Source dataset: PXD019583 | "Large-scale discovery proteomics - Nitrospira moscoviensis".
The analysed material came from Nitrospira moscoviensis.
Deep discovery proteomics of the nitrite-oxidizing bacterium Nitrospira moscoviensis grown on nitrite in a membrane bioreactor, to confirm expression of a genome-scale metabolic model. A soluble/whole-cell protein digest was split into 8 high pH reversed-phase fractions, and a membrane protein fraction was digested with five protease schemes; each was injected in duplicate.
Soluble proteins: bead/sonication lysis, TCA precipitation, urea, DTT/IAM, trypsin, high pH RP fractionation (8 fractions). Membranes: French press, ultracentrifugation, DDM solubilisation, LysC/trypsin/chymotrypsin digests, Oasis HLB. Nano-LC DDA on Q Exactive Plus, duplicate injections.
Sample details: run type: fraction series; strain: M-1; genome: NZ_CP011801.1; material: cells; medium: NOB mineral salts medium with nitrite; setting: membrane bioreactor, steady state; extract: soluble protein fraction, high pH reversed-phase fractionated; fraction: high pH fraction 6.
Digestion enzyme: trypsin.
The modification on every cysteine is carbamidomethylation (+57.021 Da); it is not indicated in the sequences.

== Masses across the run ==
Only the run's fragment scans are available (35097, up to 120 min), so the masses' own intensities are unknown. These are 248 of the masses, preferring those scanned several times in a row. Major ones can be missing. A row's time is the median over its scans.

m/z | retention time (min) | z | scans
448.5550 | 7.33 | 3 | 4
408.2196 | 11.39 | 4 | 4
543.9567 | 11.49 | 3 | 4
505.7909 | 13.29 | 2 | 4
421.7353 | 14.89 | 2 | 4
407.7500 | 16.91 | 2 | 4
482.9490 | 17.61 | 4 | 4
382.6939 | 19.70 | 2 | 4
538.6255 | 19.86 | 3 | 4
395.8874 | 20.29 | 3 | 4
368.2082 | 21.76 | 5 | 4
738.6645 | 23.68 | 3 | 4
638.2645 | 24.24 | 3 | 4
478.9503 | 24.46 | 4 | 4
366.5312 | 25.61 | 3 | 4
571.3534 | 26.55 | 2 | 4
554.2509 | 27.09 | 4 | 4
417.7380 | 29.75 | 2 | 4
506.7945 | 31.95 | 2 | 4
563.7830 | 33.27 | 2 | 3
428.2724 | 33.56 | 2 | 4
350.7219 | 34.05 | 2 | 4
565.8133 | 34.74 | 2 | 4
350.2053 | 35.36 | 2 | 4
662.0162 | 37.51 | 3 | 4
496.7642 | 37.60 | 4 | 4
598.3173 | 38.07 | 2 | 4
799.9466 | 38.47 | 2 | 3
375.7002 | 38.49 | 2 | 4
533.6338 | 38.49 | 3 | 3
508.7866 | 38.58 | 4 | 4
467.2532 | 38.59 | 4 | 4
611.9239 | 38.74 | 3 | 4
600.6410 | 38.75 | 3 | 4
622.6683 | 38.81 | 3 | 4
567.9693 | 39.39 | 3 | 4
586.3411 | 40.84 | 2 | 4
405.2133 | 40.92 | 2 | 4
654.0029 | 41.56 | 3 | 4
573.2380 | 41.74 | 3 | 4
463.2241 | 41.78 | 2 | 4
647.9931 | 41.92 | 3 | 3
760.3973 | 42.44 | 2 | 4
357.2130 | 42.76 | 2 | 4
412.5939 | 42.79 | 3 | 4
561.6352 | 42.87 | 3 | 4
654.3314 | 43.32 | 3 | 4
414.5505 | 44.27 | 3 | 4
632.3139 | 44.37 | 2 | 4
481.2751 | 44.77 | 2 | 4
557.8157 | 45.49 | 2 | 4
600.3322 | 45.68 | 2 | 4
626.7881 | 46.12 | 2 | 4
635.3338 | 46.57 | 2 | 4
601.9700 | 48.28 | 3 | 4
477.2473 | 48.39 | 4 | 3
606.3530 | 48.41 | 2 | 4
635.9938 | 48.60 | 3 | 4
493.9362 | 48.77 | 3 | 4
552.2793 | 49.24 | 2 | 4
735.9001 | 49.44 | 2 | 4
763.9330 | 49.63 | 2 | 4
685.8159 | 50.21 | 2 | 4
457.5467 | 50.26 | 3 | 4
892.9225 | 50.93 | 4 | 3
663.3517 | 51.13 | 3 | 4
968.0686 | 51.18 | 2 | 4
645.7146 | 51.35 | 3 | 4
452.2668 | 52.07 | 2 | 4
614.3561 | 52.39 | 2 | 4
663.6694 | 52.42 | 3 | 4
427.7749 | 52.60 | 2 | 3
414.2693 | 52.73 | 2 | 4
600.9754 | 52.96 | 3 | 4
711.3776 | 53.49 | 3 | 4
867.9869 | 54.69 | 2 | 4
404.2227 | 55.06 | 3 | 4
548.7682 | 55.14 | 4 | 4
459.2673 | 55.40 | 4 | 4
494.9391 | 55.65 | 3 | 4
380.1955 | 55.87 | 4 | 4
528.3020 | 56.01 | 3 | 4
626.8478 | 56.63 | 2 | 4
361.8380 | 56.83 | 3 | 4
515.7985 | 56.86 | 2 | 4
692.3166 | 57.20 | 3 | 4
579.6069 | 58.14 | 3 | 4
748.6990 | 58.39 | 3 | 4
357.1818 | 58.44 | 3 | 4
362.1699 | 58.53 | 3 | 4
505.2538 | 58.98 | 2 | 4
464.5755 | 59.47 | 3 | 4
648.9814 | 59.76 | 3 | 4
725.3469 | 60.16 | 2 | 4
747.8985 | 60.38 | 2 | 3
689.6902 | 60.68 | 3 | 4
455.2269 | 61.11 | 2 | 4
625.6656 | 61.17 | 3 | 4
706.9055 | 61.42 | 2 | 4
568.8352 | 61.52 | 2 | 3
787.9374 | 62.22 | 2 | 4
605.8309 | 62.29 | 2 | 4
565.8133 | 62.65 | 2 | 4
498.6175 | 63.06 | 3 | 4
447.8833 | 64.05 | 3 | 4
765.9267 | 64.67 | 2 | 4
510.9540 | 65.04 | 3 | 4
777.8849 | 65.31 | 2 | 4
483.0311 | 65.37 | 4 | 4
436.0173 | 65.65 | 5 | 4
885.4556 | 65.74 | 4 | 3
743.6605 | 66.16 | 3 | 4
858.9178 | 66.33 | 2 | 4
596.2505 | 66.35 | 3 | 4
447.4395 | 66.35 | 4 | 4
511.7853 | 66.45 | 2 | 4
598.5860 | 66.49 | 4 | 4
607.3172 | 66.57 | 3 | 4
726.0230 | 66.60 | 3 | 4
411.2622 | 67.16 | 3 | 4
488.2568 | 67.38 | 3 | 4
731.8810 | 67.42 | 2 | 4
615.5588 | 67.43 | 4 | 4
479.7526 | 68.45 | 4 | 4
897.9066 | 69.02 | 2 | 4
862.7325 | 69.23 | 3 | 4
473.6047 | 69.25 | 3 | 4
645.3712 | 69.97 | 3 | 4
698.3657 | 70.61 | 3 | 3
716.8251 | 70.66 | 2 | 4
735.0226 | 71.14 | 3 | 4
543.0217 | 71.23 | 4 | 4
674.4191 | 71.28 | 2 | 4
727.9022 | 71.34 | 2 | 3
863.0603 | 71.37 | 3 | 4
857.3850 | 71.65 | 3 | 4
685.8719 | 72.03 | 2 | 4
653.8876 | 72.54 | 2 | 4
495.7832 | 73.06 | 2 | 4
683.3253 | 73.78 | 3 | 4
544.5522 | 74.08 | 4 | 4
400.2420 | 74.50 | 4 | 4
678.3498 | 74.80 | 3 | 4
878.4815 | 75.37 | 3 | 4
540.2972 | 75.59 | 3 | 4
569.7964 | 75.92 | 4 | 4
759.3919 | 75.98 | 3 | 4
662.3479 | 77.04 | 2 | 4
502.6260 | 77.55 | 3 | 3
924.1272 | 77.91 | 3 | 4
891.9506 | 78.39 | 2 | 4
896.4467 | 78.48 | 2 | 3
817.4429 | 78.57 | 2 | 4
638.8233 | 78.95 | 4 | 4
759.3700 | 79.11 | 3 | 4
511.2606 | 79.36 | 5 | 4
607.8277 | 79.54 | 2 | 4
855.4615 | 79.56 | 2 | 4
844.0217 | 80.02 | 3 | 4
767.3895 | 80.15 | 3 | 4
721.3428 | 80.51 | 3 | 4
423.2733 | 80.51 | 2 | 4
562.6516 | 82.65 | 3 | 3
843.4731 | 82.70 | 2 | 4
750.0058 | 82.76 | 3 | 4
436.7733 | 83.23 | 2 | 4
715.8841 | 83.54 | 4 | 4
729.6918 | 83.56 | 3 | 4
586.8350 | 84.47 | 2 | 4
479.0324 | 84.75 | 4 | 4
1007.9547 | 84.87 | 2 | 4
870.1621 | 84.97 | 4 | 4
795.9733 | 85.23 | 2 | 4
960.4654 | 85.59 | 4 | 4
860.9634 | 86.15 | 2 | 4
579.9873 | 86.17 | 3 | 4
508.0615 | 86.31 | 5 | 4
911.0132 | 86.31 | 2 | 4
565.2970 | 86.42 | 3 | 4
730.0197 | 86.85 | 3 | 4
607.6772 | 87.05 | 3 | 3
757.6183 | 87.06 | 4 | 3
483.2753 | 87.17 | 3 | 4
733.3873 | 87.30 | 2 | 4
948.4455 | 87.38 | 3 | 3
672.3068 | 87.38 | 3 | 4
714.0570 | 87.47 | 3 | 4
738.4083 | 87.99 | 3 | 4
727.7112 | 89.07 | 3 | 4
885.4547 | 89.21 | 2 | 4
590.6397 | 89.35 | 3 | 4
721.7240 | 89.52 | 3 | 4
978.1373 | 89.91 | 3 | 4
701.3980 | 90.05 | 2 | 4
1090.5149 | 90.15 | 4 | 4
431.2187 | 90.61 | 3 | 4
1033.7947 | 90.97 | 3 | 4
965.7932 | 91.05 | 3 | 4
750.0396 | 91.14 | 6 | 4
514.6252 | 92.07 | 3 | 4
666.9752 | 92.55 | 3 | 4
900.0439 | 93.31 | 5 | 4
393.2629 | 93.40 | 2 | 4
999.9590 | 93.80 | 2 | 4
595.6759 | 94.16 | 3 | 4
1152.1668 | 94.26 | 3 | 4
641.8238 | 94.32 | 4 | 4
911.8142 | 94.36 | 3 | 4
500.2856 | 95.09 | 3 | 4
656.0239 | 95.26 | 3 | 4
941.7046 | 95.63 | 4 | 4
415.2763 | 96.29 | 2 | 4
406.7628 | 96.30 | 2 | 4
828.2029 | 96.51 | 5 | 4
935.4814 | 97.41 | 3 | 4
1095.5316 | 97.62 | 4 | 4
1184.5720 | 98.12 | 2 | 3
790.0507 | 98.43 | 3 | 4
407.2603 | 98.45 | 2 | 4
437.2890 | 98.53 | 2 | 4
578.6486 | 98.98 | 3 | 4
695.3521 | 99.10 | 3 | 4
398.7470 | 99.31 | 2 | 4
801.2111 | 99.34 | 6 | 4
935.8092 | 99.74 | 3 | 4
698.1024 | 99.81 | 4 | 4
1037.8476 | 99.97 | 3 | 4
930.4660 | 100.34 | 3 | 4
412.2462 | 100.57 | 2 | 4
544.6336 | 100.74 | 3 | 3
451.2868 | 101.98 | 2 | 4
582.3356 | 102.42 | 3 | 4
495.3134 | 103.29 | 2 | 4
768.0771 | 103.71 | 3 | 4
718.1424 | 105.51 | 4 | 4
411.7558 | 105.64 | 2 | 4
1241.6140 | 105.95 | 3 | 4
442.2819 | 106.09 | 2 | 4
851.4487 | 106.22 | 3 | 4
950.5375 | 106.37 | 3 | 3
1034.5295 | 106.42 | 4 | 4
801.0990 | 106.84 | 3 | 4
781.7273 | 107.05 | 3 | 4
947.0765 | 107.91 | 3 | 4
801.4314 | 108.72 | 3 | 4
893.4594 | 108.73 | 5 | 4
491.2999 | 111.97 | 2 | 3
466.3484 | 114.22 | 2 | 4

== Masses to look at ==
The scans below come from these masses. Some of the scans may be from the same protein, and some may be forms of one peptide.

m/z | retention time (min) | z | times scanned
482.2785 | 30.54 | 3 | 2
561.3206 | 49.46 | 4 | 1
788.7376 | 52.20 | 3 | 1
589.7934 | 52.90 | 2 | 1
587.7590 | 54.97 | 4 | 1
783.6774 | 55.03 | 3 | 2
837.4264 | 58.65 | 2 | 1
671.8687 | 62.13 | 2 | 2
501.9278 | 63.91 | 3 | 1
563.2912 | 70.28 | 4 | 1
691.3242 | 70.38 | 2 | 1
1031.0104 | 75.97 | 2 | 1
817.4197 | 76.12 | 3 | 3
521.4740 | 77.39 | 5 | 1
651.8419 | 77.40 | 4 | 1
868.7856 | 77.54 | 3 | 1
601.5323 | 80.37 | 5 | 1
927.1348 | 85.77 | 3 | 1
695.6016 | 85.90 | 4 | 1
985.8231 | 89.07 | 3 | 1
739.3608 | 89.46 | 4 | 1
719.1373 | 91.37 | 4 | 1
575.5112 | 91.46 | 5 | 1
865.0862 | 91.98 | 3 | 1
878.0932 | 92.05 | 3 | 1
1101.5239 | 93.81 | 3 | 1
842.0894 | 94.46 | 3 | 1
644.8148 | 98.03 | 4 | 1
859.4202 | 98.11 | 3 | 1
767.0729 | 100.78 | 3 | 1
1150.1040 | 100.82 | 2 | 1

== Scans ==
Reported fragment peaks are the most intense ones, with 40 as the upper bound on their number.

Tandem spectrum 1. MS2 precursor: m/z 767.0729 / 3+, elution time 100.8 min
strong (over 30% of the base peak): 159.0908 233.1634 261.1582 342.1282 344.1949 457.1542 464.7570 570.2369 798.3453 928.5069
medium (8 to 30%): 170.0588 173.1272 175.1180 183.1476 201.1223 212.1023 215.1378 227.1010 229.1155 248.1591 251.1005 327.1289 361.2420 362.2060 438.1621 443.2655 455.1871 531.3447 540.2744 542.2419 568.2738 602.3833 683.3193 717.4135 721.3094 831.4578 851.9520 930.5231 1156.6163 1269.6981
Peak identities: 248.1591 y2 +TK; 361.2420 y3 +L; 531.3447 y5 +GI; 602.3833 y6 +A; 717.4135 y7 +D; 831.4578 y8 +N; 928.5069 y9 +P; 464.7570 y9²⁺; 1156.6163 y11 +DL; 1269.6981 y12 +I; 261.1582 b2 +FI; 362.2060 b3 +T; 344.1949 b3-H2O; 443.2655 b4-H2O; 233.1634 a2; 173.1272 int TV-CO; 201.1223 int TV; 212.1023 int PN; 215.1378 int IT; 227.1010 int PE; 229.1155 int DI; 327.1289 int PND; 342.1282 int PED; 455.1871 int PNDAG; 457.1542 int PEDD; 568.2738 int PNDAGI; 570.2369 int PEDDI; 683.3193 int PEDDII
First choice: FITVPEDDIIDLPNDAGILTK - near certain, 98%
Source protein: Uncharacterized protein (NITMOv2_1318, A0A0K2G9U9)

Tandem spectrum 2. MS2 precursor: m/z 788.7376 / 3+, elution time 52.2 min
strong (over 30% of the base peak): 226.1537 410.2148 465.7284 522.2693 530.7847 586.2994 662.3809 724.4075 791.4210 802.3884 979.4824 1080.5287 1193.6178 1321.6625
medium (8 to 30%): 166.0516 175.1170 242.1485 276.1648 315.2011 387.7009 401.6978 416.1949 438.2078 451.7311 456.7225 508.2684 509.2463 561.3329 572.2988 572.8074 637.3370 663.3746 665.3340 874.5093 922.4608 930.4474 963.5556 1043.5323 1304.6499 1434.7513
Peak identities: 175.1170 y1 +R; 276.1648 y2 +T; 561.3329 y5 +TAL; 662.3809 y6 +T; 791.4210 y7 +E; 922.4608 y8 +M; 979.4824 y9 +G; 1080.5287 y10 +T; 1193.6178 y11 +L; 1321.6625 y12 +Q; 1434.7513 y13 +L; 438.2078 b5; 509.2463 b6 +A; 665.3340 b8 +GV; 802.3884 b9 +H; 401.6978 b9²⁺; 930.4474 b10 +Q; 465.7284 b10²⁺; 1043.5323 b11 +L; 522.2693 b11²⁺; 586.2994 b12²⁺ +Q; 387.7009 y7-NH3²⁺; 1304.6499 y12-NH3; 456.7225 b10-H2O²⁺; 410.2148 a5; 637.3370 a8; 242.1485 int QL
First choice: VGSGHAGVHQLQLTGMETTALTR - near certain, 99%
Source protein: Uncharacterized protein (NITMOv2_4842, A0A0K2GJS9)

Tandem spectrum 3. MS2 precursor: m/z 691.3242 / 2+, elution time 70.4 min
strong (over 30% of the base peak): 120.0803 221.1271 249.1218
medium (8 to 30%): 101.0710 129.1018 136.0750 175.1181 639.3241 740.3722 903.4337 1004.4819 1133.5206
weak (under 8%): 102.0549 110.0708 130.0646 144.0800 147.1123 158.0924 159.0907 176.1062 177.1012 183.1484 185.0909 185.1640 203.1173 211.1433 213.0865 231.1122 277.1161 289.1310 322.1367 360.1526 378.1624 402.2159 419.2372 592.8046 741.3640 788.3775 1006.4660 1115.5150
Peak identities: 175.1181 y1 +R; 419.2372 y3 +LM; 639.3241 y5 +GY; 740.3722 y6 +T; 903.4337 y7 +Y; 1004.4819 y8 +T; 1133.5206 y9 +E; 249.1218 b2 +TF; 378.1624 b3 +E; 158.0924 y1-NH3; 289.1310 y2-NH3; 402.2159 y3-NH3; 1115.5150 y9-H2O; 231.1122 b2-H2O; 360.1526 b3-H2O; 221.1271 a2; 277.1161 int FE; 322.1367 int YTG; 102.0549 imm E; 120.0803 imm F; 136.0750 imm Y
First choice: TFETYTGYLMR - near certain, 99%
Source protein: Lipoprotein (NITMOv2_3178, A0A0K2GG27)

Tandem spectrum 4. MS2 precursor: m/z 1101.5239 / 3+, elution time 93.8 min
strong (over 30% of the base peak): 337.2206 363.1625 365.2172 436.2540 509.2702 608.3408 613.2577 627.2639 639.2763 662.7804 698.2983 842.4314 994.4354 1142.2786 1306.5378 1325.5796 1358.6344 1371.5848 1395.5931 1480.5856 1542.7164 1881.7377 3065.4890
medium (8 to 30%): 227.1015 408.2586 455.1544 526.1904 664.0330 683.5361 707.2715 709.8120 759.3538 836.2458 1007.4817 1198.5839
Peak identities: 509.2702 y4; 608.3408 y5 +V; 842.4314 y7 +AY; 1358.6344 y11; 455.1544 b4; 526.1904 b5 +A; 639.2763 b6 +I; 994.4354 b9 +FHA; 627.2639 b12²⁺ +DGS; 662.7804 b13²⁺ +A; 1395.5931 b14 +A; 698.2983 b14²⁺; 1542.7164 b29²⁺; 1306.5378 b13-H2O; 365.2172 int PGPI; 436.2540 int PGPIA
First choice: DSHDAIFHADGSAAPGPIALCEVQAYVYQAK with an M+1 precursor - very likely, 90%
Source protein: Putative Amylo-alpha-1,6-glucosidase (NITMOv2_2514, A0A0K2GEB6)

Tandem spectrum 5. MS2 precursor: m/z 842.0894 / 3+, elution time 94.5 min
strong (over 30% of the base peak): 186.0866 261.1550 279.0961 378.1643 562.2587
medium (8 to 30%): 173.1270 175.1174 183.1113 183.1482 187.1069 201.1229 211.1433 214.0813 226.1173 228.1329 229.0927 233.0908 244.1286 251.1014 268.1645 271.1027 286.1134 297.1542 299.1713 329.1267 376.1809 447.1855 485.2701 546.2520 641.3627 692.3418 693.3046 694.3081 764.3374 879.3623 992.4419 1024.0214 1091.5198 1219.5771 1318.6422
Peak identities: 261.1550 y2 +NK; 376.1809 y3 +D; 562.2587 y4 +W; 693.3046 y5 +M; 764.3374 y6 +A; 879.3623 y7 +D; 992.4419 y8 +I; 1091.5198 y9 +V; 1219.5771 y10 +Q; 1318.6422 y11 +V; 279.0961 b2 +YD; 378.1643 b3 +V; 244.1286 y2-NH3; 546.2520 b5-H2O; 251.1014 a2; 186.0866 int GQ; 187.1069 int VS; 228.1329 int VQ; 299.1713 int GQL; 485.2701 int QLDK; 694.3081 y5 M+1
First choice: YDVVSVGQLDKVQVIDAMWDNK with an M+2 precursor - very likely, 95%
Source protein: YokE-like PH domain-containing protein (NITMOv2_0928, A0A0K2G9U2)

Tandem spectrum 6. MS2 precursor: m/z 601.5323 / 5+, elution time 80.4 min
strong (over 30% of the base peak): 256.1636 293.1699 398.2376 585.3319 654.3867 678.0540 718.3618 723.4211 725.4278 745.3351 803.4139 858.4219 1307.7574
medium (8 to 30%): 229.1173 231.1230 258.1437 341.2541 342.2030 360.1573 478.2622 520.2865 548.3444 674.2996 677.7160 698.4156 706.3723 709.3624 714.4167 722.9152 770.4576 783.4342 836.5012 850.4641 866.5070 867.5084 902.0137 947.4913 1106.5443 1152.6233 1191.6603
Peak identities: 548.3444 y9²⁺; 1307.7574 y11 +PD; 654.3867 y11²⁺; 722.9152 y12²⁺ +H; 836.5012 y14²⁺ +VK; 902.0137 y15²⁺ +M; 677.7160 y17³⁺ +DL; 674.2996 b6; 745.3351 b7 +A; 858.4219 b8 +L; 258.1437 y2-H2O; 714.4167 y12-NH3²⁺; 706.3723 b13-H2O²⁺; 342.2030 int LLD; 360.1573 int DLM; 678.0540 y17³⁺ M+1; 723.4211 y12²⁺ M+1
First choice: KDLSDDALLDLMVKHPDLIQRPIVEK with an M+2 precursor - very likely, 90%
Source protein: Arsenate reductase (arsC, A0A0K2GC24)

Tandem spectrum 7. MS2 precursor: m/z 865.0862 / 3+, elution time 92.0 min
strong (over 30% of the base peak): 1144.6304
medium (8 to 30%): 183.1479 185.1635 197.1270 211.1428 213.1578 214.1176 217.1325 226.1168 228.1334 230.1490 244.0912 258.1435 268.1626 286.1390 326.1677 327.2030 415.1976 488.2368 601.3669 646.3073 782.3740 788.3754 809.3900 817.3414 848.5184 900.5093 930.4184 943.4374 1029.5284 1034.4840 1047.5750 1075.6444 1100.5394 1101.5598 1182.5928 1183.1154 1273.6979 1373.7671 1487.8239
Peak identities: 488.2368 y4; 646.3073 y6 +TG; 788.3754 y8 +AA; 1029.5284 y11 +AAV; 1100.5394 y12 +A; 268.1626 b3 +PGL; 415.1976 b4 +M(+15.99); 817.3414 b8; 930.4184 b9 +I; 782.3740 b15²⁺; 1101.5598 b23²⁺; 258.1435 y2-H2O; 809.3900 b16-NH3²⁺; 214.1176 int AAA
First choice: PGLM(+15.99)SADEIFSKAEAAAVAATGPDEK with an M+1 precursor - very likely, 90%
Source protein: YokE-like PH domain-containing protein (NITMOv2_0928, A0A0K2G9U2)

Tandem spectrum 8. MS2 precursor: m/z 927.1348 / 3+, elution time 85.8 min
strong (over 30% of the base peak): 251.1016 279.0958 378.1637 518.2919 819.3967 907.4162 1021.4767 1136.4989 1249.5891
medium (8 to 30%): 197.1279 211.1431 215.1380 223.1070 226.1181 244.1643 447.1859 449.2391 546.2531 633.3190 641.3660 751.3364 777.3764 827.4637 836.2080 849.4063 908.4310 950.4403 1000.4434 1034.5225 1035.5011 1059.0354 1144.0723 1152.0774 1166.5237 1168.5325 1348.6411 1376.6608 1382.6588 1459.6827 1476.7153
Peak identities: 518.2919 y4; 633.3190 y5 +D; 819.3967 y6 +W; 950.4403 y7 +M; 1021.4767 y8 +A; 1136.4989 y9 +D; 1249.5891 y10 +I; 1348.6411 y11 +V; 1476.7153 y12 +Q; 1059.0354 y18²⁺; 1152.0774 y20²⁺ +SV; 279.0958 b2 +YD; 378.1637 b3 +V; 1459.6827 y12-NH3; 546.2531 b5-H2O; 251.1016 a2
First choice: YDVVSVGQLDKVQVIDAMWDNKEK - near certain, 99%
Source protein: YokE-like PH domain-containing protein (NITMOv2_0928, A0A0K2G9U2)

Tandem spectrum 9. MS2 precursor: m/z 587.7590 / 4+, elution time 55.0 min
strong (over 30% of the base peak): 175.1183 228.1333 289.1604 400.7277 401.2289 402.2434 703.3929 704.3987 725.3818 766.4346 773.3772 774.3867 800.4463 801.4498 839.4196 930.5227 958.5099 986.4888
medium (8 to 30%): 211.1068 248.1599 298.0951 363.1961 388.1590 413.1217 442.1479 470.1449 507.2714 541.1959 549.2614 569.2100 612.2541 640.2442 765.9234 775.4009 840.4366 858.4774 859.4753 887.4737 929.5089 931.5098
Peak identities: 175.1183 y1 +R; 289.1604 y2 +N; 402.2434 y3 +L; 725.3818 y5 +HW; 363.1961 y5²⁺; 839.4196 y6 +N; 986.4888 y7 +F; 640.2442 b6; 549.2614 y8-NH3²⁺; 612.2541 a6; 413.1217 int DCH; 470.1449 int GDCH
First choice: AGDCHVYTSNEQFNHWLNR - very likely, 90%
Source protein: Putative Amylo-alpha-1,6-glucosidase (NITMOv2_2514, A0A0K2GEB6)

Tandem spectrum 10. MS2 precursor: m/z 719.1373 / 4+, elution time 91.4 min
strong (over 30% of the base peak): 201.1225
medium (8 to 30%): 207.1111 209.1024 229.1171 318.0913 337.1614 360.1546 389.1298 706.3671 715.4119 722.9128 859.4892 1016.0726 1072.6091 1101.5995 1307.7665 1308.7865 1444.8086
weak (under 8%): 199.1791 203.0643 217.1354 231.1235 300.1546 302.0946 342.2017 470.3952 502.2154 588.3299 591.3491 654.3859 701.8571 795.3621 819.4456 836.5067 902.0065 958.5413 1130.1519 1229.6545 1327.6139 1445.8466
Peak identities: 1307.7665 y11; 654.3859 y11²⁺; 1444.8086 y12 +H; 722.9128 y12²⁺; 836.5067 y14²⁺ +VK; 902.0065 y15²⁺ +M; 1016.0726 y17²⁺ +DL; 1072.6091 y18²⁺ +L; 715.4119 y18³⁺; 229.1171 b2 +DL; 706.3671 b13-H2O²⁺; 201.1225 a2; 203.0643 int SD; 300.1546 int DAL; 302.0946 int DDA; 318.0913 int SDD; 342.2017 int LLD; 360.1546 int DLM; 389.1298 int SDDA
First choice: DLSDDALLDLMVKHPDLIQRPIVEK - very likely, 90%
Source protein: Arsenate reductase (arsC, A0A0K2GC24)

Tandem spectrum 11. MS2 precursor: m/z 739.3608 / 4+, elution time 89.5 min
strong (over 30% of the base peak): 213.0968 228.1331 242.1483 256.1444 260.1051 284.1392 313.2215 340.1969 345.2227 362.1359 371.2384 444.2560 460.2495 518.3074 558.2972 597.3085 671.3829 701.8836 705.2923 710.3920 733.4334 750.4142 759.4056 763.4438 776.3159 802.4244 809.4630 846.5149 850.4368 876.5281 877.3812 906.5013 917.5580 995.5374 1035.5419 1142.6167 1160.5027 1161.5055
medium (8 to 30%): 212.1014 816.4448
Peak identities: 345.2227 y3 +GIR; 460.2495 y4 +N(+0.98); 597.3085 y5 +H; 710.3920 y6 +I; 809.4630 y7 +V; 995.5374 y8 +W; 1142.6167 y9 +F; 850.4368 b8
First choice: APDLREPATQTMSDGELFWVIHN(+0.98)GIR - very likely, 90%
Source protein: Putative Cytochrome c (NITMOv2_0573, A0A0K2G829)

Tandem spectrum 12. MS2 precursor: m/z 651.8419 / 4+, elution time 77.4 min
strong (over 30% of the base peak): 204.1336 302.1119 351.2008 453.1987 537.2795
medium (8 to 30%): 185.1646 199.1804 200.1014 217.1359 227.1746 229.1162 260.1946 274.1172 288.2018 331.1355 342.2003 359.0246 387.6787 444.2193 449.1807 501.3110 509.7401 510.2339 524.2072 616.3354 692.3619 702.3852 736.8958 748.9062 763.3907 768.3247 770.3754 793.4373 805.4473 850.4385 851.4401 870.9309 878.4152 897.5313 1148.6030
Peak identities: 260.1946 y2 +LK; 736.8958 y13²⁺; 793.4373 y14²⁺ +L; 768.3247 b7; 453.1987 b8²⁺ +H; 509.7401 b9²⁺ +L; 763.3907 b14-H2O²⁺; 217.1359 a2
First choice: LMHGEEAHLLLALDDEERASLLK with an M+1 precursor - toss-up, 60%
Source protein: YokE-like PH domain-containing protein (NITMOv2_0928, A0A0K2G9U2), if the peptide is right

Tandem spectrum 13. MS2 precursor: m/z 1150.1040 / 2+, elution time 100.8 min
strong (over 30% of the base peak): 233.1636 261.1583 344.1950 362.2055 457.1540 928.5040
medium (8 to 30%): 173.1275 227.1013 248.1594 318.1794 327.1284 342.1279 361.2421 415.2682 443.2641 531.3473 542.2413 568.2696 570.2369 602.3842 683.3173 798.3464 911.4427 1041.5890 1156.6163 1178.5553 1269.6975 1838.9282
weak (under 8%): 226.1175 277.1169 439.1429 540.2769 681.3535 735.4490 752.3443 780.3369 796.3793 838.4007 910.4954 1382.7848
The same neutral mass as scan 1, in a different charge state and at about the same time. The peaks in common include scan 1's b3, y2, y3, y5, y6, y9, y11 and y12.
Peak identities: 248.1594 y2 +TK; 361.2421 y3 +L; 531.3473 y5 +GI; 602.3842 y6 +A; 928.5040 y9 +PND; 1041.5890 y10 +L; 1156.6163 y11 +D; 1269.6975 y12 +I; 1382.7848 y13 +I; 1838.9282 y17; 261.1583 b2 +FI; 362.2055 b3 +T; 910.4954 y9-H2O; 344.1950 b3-H2O; 443.2641 b4-H2O; 233.1636 a2; 227.1013 int PE; 327.1284 int PND; 342.1279 int PED; 457.1540 int PEDD; 568.2696 int PNDAGI; 570.2369 int PEDDI; 683.3173 int PEDDII
First choice: FITVPEDDIIDLPNDAGILTK - very likely, 95%
Source protein: Uncharacterized protein (NITMOv2_1318, A0A0K2G9U9)

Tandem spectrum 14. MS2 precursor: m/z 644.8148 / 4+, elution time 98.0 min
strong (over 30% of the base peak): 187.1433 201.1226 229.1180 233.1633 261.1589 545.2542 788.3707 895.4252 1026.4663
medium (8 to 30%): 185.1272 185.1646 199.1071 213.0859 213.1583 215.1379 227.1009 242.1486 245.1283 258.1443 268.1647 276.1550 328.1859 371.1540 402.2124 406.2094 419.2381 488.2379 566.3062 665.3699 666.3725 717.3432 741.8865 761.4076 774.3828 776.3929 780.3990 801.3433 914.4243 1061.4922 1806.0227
Peak identities: 276.1550 y2 +EK; 488.2379 y4 +PD; 545.2542 y5 +G; 717.3432 y7 +AT; 788.3707 y8 +A; 268.1647 b3 +PGL; 801.3433 b8; 914.4243 b9 +I; 1061.4922 b10 +F; 774.3828 b15²⁺; 258.1443 y2-H2O; 242.1486 int AAV; 371.1540 int TGPD
First choice: PGLMSADEIFSKAEAAAVAATGPDEK - very likely, 90%
Source protein: YokE-like PH domain-containing protein (NITMOv2_0928, A0A0K2G9U2)

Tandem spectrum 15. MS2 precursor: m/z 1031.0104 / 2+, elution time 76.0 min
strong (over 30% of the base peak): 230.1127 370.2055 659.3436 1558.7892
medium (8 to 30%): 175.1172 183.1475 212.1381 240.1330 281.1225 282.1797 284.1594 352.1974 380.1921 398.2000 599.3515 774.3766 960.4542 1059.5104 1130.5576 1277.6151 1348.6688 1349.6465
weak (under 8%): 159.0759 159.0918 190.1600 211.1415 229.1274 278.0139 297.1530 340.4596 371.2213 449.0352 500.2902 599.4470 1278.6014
Peak identities: no ion series assigned
First choice: unidentified

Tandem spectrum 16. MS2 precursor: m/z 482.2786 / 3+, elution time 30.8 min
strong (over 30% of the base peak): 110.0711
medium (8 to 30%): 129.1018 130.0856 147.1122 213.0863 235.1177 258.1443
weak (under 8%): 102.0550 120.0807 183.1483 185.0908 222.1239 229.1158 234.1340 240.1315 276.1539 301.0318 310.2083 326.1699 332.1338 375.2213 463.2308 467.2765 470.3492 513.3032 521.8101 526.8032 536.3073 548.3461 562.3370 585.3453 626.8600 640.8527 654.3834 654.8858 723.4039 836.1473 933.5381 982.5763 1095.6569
Peak identities: 147.1122 y1 +K; 276.1539 y2 +E; 375.2213 y3 +V; 548.3461 y9²⁺; 654.3834 y11²⁺ +PD; 235.1177 b2 +HP; 463.2308 b4 +DL; 585.3453 b10²⁺; 129.1018 y1-H2O; 130.0856 y1-NH3; 258.1443 y2-H2O; 332.1338 b3-H2O; 526.8032 b9-H2O²⁺; 640.8527 b11-H2O²⁺; 185.0908 int PD-CO; 213.0863 int PD; 229.1158 int DL; 310.2083 int PIV; 326.1699 int PDL; 102.0550 imm E; 110.0711 imm H; 654.8858 y11²⁺ M+1
First choice: HPDLIQRPIVEK - near certain, 99%
Source protein: Arsenate reductase (arsC, A0A0K2GC24)

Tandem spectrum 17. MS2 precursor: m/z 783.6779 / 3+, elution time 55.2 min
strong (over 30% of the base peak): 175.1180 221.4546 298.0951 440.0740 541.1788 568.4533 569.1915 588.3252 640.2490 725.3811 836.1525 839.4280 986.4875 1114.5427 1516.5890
Peak identities: 175.1180 y1 +R; 588.3252 y4 +WLN; 725.3811 y5 +H; 839.4280 y6 +N; 986.4875 y7 +F; 1114.5427 y8 +Q; 541.1788 b5; 640.2490 b6 +V; 298.0951 int CH
First choice: AGDCHVYTSNEQFNHWLNR with an M+1 precursor - very likely, 90%
Source protein: Putative Amylo-alpha-1,6-glucosidase (NITMOv2_2514, A0A0K2GEB6)

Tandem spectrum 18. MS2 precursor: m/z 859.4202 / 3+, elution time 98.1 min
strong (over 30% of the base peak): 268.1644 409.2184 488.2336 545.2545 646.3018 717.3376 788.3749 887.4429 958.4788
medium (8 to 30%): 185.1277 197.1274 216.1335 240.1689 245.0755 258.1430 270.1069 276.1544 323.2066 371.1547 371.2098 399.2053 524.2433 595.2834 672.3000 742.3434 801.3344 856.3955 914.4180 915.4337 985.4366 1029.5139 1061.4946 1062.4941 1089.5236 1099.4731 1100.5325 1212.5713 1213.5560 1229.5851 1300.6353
Same neutral mass as scan 14, at another charge and at about the same time. Recurring here: that scan's b8, b9, b10, y2, y4, y5, y7 and y8.
Peak identities: 276.1544 y2 +EK; 488.2336 y4 +PD; 545.2545 y5 +G; 646.3018 y6 +T; 717.3376 y7 +A; 788.3749 y8 +A; 887.4429 y9 +V; 958.4788 y10 +A; 1029.5139 y11 +A; 1229.5851 y13 +EA; 1300.6353 y14 +A; 1089.5236 y22²⁺; 268.1644 b3 +PGL; 399.2053 b4 +M; 672.3000 b7 +SAD; 801.3344 b8 +E; 914.4180 b9 +I; 1061.4946 b10 +F; 258.1430 y2-H2O; 1212.5713 y13-NH3; 240.1689 a3; 371.2098 a4; 216.1335 int SK; 245.0755 int DE; 270.1069 int GPD; 371.1547 int TGPD; 1062.4941 b10 M+1
First choice: PGLMSADEIFSKAEAAAVAATGPDEK - near certain, 99%
Source protein: YokE-like PH domain-containing protein (NITMOv2_0928, A0A0K2G9U2)

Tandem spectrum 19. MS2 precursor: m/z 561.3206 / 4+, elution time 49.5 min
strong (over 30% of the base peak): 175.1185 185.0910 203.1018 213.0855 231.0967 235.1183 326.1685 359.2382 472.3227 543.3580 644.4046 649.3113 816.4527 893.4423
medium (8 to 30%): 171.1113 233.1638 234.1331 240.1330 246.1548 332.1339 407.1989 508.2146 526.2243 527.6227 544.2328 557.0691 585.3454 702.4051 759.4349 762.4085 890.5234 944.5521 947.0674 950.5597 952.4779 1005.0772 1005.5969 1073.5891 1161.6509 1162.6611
Compared with scan 16, this peptide measures about 797.44 Da heavier. Shared peaks include that scan's b2 and b10²⁺. Shifted by that mass, divided by the ion's charge: that scan's y1 to 944.5521 (y9 here), y2 to 1073.5891 (y10 here), y9²⁺ to 947.0674 (y17²⁺ here).
Peak identities: 175.1185 y1 +R; 246.1548 y2 +A; 359.2382 y3 +L; 472.3227 y4 +I; 543.3580 y5 +A; 644.4046 y6 +T; 759.4349 y7 +D; 816.4527 y8 +G; 944.5521 y9 +K; 1073.5891 y10 +E; 890.5234 y16²⁺; 947.0674 y17²⁺ +L; 702.4051 y19³⁺ +PD; 235.1183 b2 +HP; 585.3454 b10²⁺; 332.1339 b3-H2O; 557.0691 p-NH3⁴⁺; 185.0910 int PD-CO; 213.0855 int PD; 326.1685 int PDL
First choice: HPDLIQRPIVEKGDTAILAR - near certain, 99%
Source protein: Arsenate reductase (arsC, A0A0K2GC24)

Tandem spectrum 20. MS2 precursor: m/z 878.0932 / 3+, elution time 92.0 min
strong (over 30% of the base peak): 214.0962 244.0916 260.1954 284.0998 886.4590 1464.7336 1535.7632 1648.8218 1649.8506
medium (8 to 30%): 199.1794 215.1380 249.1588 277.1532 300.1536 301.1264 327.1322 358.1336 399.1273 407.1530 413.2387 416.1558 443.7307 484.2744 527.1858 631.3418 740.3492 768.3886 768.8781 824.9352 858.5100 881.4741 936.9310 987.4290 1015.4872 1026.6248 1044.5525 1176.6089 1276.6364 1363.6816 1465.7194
Peak identities: 260.1954 y2 +LK; 858.5100 y7; 1044.5525 y9 +AD; 1276.6364 y11 +TM; 1363.6816 y12 +S; 1464.7336 y13 +T; 1535.7632 y14 +A; 768.3886 y14²⁺; 824.9352 y15²⁺ +L; 881.4741 y16²⁺ +I; 301.1264 b2 +WN; 416.1558 b3 +D; 284.0998 b2-NH3; 399.1273 b3-NH3; 527.1858 b4-NH3; 358.1336 int NDQ; 407.1530 int DQY
First choice: WNDQYYILATSTMADDRVEVLK with an M+1 precursor - near certain, 99%
Source protein: Putative Amylo-alpha-1,6-glucosidase (NITMOv2_2514, A0A0K2GEB6)

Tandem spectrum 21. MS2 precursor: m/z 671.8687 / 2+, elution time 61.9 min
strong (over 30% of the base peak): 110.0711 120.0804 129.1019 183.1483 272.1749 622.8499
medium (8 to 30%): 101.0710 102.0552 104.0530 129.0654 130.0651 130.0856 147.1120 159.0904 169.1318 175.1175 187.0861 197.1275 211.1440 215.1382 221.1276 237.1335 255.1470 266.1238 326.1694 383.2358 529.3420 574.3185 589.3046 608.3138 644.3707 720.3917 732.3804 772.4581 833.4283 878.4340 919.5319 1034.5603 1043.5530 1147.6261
Peak identities: 147.1120 y1 +K; 574.3185 y5; 732.3804 y7 +AS; 833.4283 y8 +T; 1043.5530 y10 +PL; 129.1019 y1-H2O; 130.0856 y1-NH3; 272.1749 a2; 101.0710 imm Q; 159.0904 imm W
First choice: WIPLTASADLQK - very likely, 90%
Source protein: Uncharacterized protein (NITMOv2_4842, A0A0K2GJS9)
Probable second peptide in the scan: VPIDFKDAGLLR, charge 2, m/z 672.39; its peaks: 175.1175 y1; 197.1275 b2; 529.3420 y5; 644.3707 y6; 772.4581 y7; 919.5319 y8

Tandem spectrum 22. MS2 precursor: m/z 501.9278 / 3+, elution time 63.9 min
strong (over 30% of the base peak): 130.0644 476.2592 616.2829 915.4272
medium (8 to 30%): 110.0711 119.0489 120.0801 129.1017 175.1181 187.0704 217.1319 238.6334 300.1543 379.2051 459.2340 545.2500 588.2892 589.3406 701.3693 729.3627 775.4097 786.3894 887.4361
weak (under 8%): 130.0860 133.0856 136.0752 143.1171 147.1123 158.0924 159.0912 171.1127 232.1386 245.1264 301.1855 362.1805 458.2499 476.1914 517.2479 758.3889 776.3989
Peak identities: 175.1181 y1 +R; 232.1386 y2 +G; 379.2051 y3 +F; 476.2592 y4 +P; 238.6334 y4²⁺; 589.3406 y5 +I; 775.4097 y7 +GE; 545.2500 b5; 616.2829 b6 +A; 729.3627 b7 +L; 786.3894 b8 +G; 915.4272 b9 +E; 158.0924 y1-NH3; 362.1805 y3-NH3; 458.2499 y4-H2O; 459.2340 y4-NH3; 758.3889 y7-NH3; 588.2892 a6; 701.3693 a7; 887.4361 a9; 143.1171 int LG-CO; 171.1127 int LG; 187.0704 int GE; 217.1319 int PF-CO; 245.1264 int PF; 300.1543 int LGE; 120.0801 imm F
First choice: RGEMAALGEIPFGR - near certain, 99%
Source protein: Putative Amylo-alpha-1,6-glucosidase (NITMOv2_2514, A0A0K2GEB6)

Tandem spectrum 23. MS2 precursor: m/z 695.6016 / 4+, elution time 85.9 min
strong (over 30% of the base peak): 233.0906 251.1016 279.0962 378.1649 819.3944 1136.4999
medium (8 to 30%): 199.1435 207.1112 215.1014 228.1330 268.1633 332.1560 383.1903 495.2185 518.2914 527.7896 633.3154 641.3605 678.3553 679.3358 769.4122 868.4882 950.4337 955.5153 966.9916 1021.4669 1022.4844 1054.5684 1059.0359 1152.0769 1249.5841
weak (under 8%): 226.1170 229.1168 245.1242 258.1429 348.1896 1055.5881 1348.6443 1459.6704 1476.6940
Same neutral mass as scan 8, at another charge and at about the same time. Recurring here: that scan's y7, y8, y9, y10, y11, y12, y18²⁺ and y20²⁺.
Peak identities: 518.2914 y4; 633.3154 y5 +D; 819.3944 y6 +W; 950.4337 y7 +M; 1021.4669 y8 +A; 1136.4999 y9 +D; 1249.5841 y10 +I; 1348.6443 y11 +V; 1476.6940 y12 +Q; 1059.0359 y18²⁺; 1152.0769 y20²⁺ +SV; 279.0962 b2 +YD; 378.1649 b3 +V; 258.1429 y2-H2O; 1459.6704 y12-NH3; 251.1016 a2; 199.1435 int VV; 215.1014 int DV; 228.1330 int VQ; 229.1168 int LD
First choice: YDVVSVGQLDKVQVIDAMWDNKEK - near certain, 99%
Source protein: YokE-like PH domain-containing protein (NITMOv2_0928, A0A0K2G9U2)

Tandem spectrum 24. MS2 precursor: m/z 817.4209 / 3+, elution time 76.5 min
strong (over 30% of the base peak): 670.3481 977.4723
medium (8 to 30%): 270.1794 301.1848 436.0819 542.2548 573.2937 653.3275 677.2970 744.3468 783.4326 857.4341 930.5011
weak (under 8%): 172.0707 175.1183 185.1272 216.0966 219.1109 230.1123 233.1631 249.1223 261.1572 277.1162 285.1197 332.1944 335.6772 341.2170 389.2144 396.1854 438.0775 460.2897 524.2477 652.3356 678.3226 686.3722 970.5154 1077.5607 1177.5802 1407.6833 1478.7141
Peak identities: 301.1848 y3 +PGK; 977.4723 y9; 1177.5802 y11 +TV; 1407.6833 y13 +TE; 1478.7141 y14 +A; 270.1794 b3 +GVL; 341.2170 b4 +A; 332.1944 int LAF; 677.2970 int PHQDAQ
First choice: GVLAFLAATQATETVPHQDAQPGK - very likely, 90%
Source protein: Putative Amylo-alpha-1,6-glucosidase (NITMOv2_2514, A0A0K2GEB6)

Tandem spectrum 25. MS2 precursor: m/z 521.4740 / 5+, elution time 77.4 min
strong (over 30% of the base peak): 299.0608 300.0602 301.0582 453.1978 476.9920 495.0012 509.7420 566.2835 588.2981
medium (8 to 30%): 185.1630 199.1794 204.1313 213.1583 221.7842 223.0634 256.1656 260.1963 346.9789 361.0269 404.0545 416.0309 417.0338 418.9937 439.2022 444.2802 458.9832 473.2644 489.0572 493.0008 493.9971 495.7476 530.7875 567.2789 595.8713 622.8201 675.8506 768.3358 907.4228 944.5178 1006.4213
Peak identities: 260.1963 y2 +LK; 473.2644 y8²⁺; 530.7875 y9²⁺ +D; 588.2981 y10²⁺ +D; 768.3358 b7; 453.1978 b8²⁺ +H; 509.7420 b9²⁺ +L; 566.2835 b10²⁺ +L; 622.8201 b11²⁺ +L
First choice: LMHGEEAHLLLALDDEERASLLK - very likely, 90%
Source protein: YokE-like PH domain-containing protein (NITMOv2_0928, A0A0K2G9U2)

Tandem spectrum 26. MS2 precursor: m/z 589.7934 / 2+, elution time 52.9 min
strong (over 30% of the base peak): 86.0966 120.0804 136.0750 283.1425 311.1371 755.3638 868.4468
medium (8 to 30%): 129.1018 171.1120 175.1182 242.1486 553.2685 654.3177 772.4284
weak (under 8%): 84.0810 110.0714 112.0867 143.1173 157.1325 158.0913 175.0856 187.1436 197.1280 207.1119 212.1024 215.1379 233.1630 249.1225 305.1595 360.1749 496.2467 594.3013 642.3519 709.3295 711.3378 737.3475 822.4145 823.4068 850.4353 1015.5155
Peak identities: 175.1182 y1 +R; 496.2467 y4 +SSF; 553.2685 y5 +G; 654.3177 y6 +T; 755.3638 y7 +T; 868.4468 y8 +I; 1015.5155 y9 +F; 311.1371 b2 +YF; 158.0913 y1-NH3; 305.1595 y2-NH3; 737.3475 y7-H2O; 850.4353 y8-H2O; 283.1425 a2; 187.1436 int IT-CO; 197.1280 int IT-H2O; 215.1379 int IT; 86.0966 imm L/I; 112.0867 imm R-NH3; 120.0804 imm F; 136.0750 imm Y
First choice: YFITTGSSFR - near certain, 99%
Source protein: Uncharacterized protein (NITMOv2_4842, A0A0K2GJS9)

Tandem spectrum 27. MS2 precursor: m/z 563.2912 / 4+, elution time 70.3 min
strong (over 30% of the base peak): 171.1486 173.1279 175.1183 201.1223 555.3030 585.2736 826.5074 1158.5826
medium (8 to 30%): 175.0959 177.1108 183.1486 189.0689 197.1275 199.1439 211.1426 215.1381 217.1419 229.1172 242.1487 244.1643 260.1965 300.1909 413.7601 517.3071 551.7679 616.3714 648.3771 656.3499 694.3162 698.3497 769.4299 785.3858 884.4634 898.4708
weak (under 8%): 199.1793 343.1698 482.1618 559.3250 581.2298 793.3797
Peak identities: 175.1183 y1 +R; 585.2736 y5; 698.3497 y6 +I; 785.3858 y7 +S; 898.4708 y8 +L; 1158.5826 y10 +PY; 201.1223 b2 +SL; 300.1909 b3 +V; 173.1279 a2; 171.1486 int VV-CO; 183.1486 int LP-CO; 199.1439 int VV; 211.1426 int LP; 482.1618 int DDNH
First choice: SLVVVDDNHLPYLSISAHDR - very likely, 90%
Source protein: Uncharacterized protein (NITMOv2_4842, A0A0K2GJS9)

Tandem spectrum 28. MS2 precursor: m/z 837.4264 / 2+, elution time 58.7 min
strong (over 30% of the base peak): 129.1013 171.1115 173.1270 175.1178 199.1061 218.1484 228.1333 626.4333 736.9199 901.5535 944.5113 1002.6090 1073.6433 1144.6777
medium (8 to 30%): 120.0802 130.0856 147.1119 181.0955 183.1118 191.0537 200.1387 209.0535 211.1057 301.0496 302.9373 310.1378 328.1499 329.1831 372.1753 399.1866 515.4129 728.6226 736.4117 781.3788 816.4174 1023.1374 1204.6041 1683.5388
Peak identities: 147.1119 y1 +K; 218.1484 y2 +A; 816.4174 y7; 944.5113 y8 +K; 1204.6041 y10 +EM; 228.1333 b2 +LN; 129.1013 y1-H2O; 130.0856 y1-NH3; 329.1831 y3-NH3; 211.1057 b2-NH3; 200.1387 a2; 372.1753 int LEE
First choice: LNLEEMKNNLEQAK - very likely, 90%
Source protein: Lipoprotein (NITMOv2_3178, A0A0K2GG27)
Probable second peptide in the scan: SLPTEAATFQPILKR, charge 2, m/z 836.47; its peaks: 175.1178 y1; 626.4333 y5; 901.5535 y7; 1002.6090 y8; 1073.6433 y9; 1144.6777 y10

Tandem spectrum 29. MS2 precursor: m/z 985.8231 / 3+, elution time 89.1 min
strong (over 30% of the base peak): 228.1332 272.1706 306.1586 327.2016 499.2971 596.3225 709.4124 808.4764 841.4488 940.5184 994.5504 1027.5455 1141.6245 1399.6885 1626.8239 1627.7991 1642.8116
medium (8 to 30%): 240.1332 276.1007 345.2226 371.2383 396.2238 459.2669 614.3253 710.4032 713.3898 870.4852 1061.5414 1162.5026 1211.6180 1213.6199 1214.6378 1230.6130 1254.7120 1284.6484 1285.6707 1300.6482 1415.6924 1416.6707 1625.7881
Peak identities: 345.2226 y3 +GIR; 459.2669 y4 +N; 596.3225 y5 +H; 709.4124 y6 +I; 808.4764 y7 +V; 994.5504 y8 +W; 1141.6245 y9 +F; 1254.7120 y10 +L; 1642.8116 y14; 396.2238 y7-NH3²⁺; 1625.7881 y14-NH3; 1061.5414 b10-H2O
First choice: APDLREPATQTMSDGELFWVIHNGIR with an M+2 precursor - very likely, 90%
Source protein: Putative Cytochrome c (NITMOv2_0573, A0A0K2G829)

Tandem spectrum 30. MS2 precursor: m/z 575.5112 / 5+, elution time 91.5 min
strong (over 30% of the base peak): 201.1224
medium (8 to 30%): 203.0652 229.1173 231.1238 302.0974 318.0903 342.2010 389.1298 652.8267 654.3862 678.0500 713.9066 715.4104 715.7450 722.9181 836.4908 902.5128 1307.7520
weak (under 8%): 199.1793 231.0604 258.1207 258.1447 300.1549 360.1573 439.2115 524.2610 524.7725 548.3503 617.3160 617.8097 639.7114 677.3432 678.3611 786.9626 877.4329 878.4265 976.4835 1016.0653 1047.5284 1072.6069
The same neutral mass as scan 10, at another charge and at about the same time. Shared peaks include scan 10's b2, y11, y11²⁺, y12²⁺, y14²⁺, y17²⁺, y18²⁺ and y18³⁺.
Peak identities: 548.3503 y9²⁺; 1307.7520 y11 +PD; 654.3862 y11²⁺; 722.9181 y12²⁺ +H; 786.9626 y13²⁺ +K; 836.4908 y14²⁺ +V; 1016.0653 y17²⁺ +DLM; 1072.6069 y18²⁺ +L; 715.4104 y18³⁺; 229.1173 b2 +DL; 258.1447 y2-H2O; 713.9066 y12-H2O²⁺; 201.1224 a2; 203.0652 int SD; 231.0604 int DD; 300.1549 int DAL; 302.0974 int DDA; 318.0903 int SDD; 342.2010 int LLD; 360.1573 int DLM; 389.1298 int SDDA; 715.7450 y18³⁺ M+1
First choice: DLSDDALLDLMVKHPDLIQRPIVEK - very likely, 90%
Source protein: Arsenate reductase (arsC, A0A0K2GC24)

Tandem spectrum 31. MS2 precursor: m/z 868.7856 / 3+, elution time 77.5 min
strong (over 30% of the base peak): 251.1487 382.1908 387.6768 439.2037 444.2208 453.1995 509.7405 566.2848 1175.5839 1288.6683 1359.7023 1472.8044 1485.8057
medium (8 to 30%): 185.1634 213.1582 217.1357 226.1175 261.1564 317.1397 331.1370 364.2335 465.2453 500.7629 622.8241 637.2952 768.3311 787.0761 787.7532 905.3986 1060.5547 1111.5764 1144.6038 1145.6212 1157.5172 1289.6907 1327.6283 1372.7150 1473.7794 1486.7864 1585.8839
Peak identities: 1060.5547 y9; 1175.5839 y10 +D; 1288.6683 y11 +L; 1359.7023 y12 +A; 1472.8044 y13 +L; 1585.8839 y14 +L; 1111.5764 y20²⁺; 787.0761 y21³⁺ +H; 382.1908 b3 +LMH; 439.2037 b4 +G; 768.3311 b7 +EEA; 905.3986 b8 +H; 453.1995 b8²⁺; 509.7405 b9²⁺ +L; 566.2848 b10²⁺ +L; 622.8241 b11²⁺ +L; 217.1357 a2; 251.1487 int HL; 364.2335 int HLL; 444.2208 int ERAS
First choice: LMHGEEAHLLLALDDEERASLLK with an M+1 precursor - very likely, 90%
Source protein: YokE-like PH domain-containing protein (NITMOv2_0928, A0A0K2G9U2)

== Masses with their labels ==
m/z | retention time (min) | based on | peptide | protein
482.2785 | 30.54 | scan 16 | HPDLIQRPIVEK | arsC
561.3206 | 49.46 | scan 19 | HPDLIQRPIVEKGDTAILAR | arsC
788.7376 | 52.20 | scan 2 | VGSGHAGVHQLQLTGMETTALTR | Uncharacterized protein (A0A0K2GJS9)
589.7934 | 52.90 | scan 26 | YFITTGSSFR | Uncharacterized protein (A0A0K2GJS9)
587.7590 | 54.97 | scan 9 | AGDCHVYTSNEQFNHWLNR | Putative Amylo-alpha-1,6-glucosidase (A0A0K2GEB6)
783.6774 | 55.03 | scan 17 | AGDCHVYTSNEQFNHWLNR with an M+1 precursor | Putative Amylo-alpha-1,6-glucosidase (A0A0K2GEB6)
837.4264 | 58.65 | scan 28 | LNLEEMKNNLEQAK | Lipoprotein (A0A0K2GG27)
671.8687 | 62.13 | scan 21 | WIPLTASADLQK | Uncharacterized protein (A0A0K2GJS9)
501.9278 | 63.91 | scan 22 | RGEMAALGEIPFGR | Putative Amylo-alpha-1,6-glucosidase (A0A0K2GEB6)
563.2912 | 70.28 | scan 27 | SLVVVDDNHLPYLSISAHDR | Uncharacterized protein (A0A0K2GJS9)
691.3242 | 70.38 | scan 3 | TFETYTGYLMR | Lipoprotein (A0A0K2GG27)
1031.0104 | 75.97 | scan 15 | unknown | -
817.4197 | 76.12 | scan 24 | GVLAFLAATQATETVPHQDAQPGK | Putative Amylo-alpha-1,6-glucosidase (A0A0K2GEB6)
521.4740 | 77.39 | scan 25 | LMHGEEAHLLLALDDEERASLLK | YokE-like PH domain-containing protein (A0A0K2G9U2)
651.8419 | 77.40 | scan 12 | LMHGEEAHLLLALDDEERASLLK with an M+1 precursor (uncertain) | YokE-like PH domain-containing protein (A0A0K2G9U2), if the peptide is right
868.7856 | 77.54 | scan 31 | LMHGEEAHLLLALDDEERASLLK with an M+1 precursor | YokE-like PH domain-containing protein (A0A0K2G9U2)
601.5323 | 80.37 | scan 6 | KDLSDDALLDLMVKHPDLIQRPIVEK with an M+2 precursor | arsC
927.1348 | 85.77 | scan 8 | YDVVSVGQLDKVQVIDAMWDNKEK | YokE-like PH domain-containing protein (A0A0K2G9U2)
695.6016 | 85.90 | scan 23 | YDVVSVGQLDKVQVIDAMWDNKEK | YokE-like PH domain-containing protein (A0A0K2G9U2)
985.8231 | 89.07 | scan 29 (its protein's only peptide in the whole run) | APDLREPATQTMSDGELFWVIHNGIR with an M+2 precursor | Putative Cytochrome c (A0A0K2G829) (rests on one peptide)
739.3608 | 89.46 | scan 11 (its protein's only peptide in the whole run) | APDLREPATQTMSDGELFWVIHN(+0.98)GIR | Putative Cytochrome c (A0A0K2G829) (rests on one peptide)
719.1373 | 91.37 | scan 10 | DLSDDALLDLMVKHPDLIQRPIVEK | arsC
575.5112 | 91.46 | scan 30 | DLSDDALLDLMVKHPDLIQRPIVEK | arsC
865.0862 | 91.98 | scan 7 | PGLM(+15.99)SADEIFSKAEAAAVAATGPDEK with an M+1 precursor | YokE-like PH domain-containing protein (A0A0K2G9U2)
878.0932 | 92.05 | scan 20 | WNDQYYILATSTMADDRVEVLK with an M+1 precursor | Putative Amylo-alpha-1,6-glucosidase (A0A0K2GEB6)
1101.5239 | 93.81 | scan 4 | DSHDAIFHADGSAAPGPIALCEVQAYVYQAK with an M+1 precursor | Putative Amylo-alpha-1,6-glucosidase (A0A0K2GEB6)
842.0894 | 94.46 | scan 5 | YDVVSVGQLDKVQVIDAMWDNK with an M+2 precursor | YokE-like PH domain-containing protein (A0A0K2G9U2)
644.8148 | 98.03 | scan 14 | PGLMSADEIFSKAEAAAVAATGPDEK | YokE-like PH domain-containing protein (A0A0K2G9U2)
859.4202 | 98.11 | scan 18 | PGLMSADEIFSKAEAAAVAATGPDEK | YokE-like PH domain-containing protein (A0A0K2G9U2)
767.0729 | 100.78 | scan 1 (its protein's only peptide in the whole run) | FITVPEDDIIDLPNDAGILTK | Uncharacterized protein (A0A0K2G9U9) (rests on one peptide)
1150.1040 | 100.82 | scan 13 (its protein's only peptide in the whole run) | FITVPEDDIIDLPNDAGILTK | Uncharacterized protein (A0A0K2G9U9) (rests on one peptide)

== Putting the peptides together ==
- Scans 2, 21, 26 and 27: 4 peptides of Uncharacterized protein (NITMOv2_4842, A0A0K2GJS9). These scans cover residues 5-16, 293-312, 370-379 and 457-479 of its 490 residues.
- Scans 3 and 28: 2 peptides of Lipoprotein (NITMOv2_3178, A0A0K2GG27). These scans cover residues 79-89 and 144-157 of its 188 residues.
- Scans 4, 9, 17, 20, 22 and 24: 5 peptides of Putative Amylo-alpha-1,6-glucosidase (NITMOv2_2514, A0A0K2GEB6). These scans cover residues 7-28, 253-271, 321-344, 351-364 and 435-465 of its 722 residues.
- Scans 5, 7, 8, 14, 18, 23, 25 and 31: 4 peptides of YokE-like PH domain-containing protein (NITMOv2_0928, A0A0K2G9U2). These scans cover residues 2-27, 91-114 and 125-147 of its 160 residues. Scan 12 may belong here too.
- Scans 6, 10, 16, 19 and 30: 4 peptides of Arsenate reductase (arsC, A0A0K2GC24). These scans cover residues 74-107 of its 116 residues.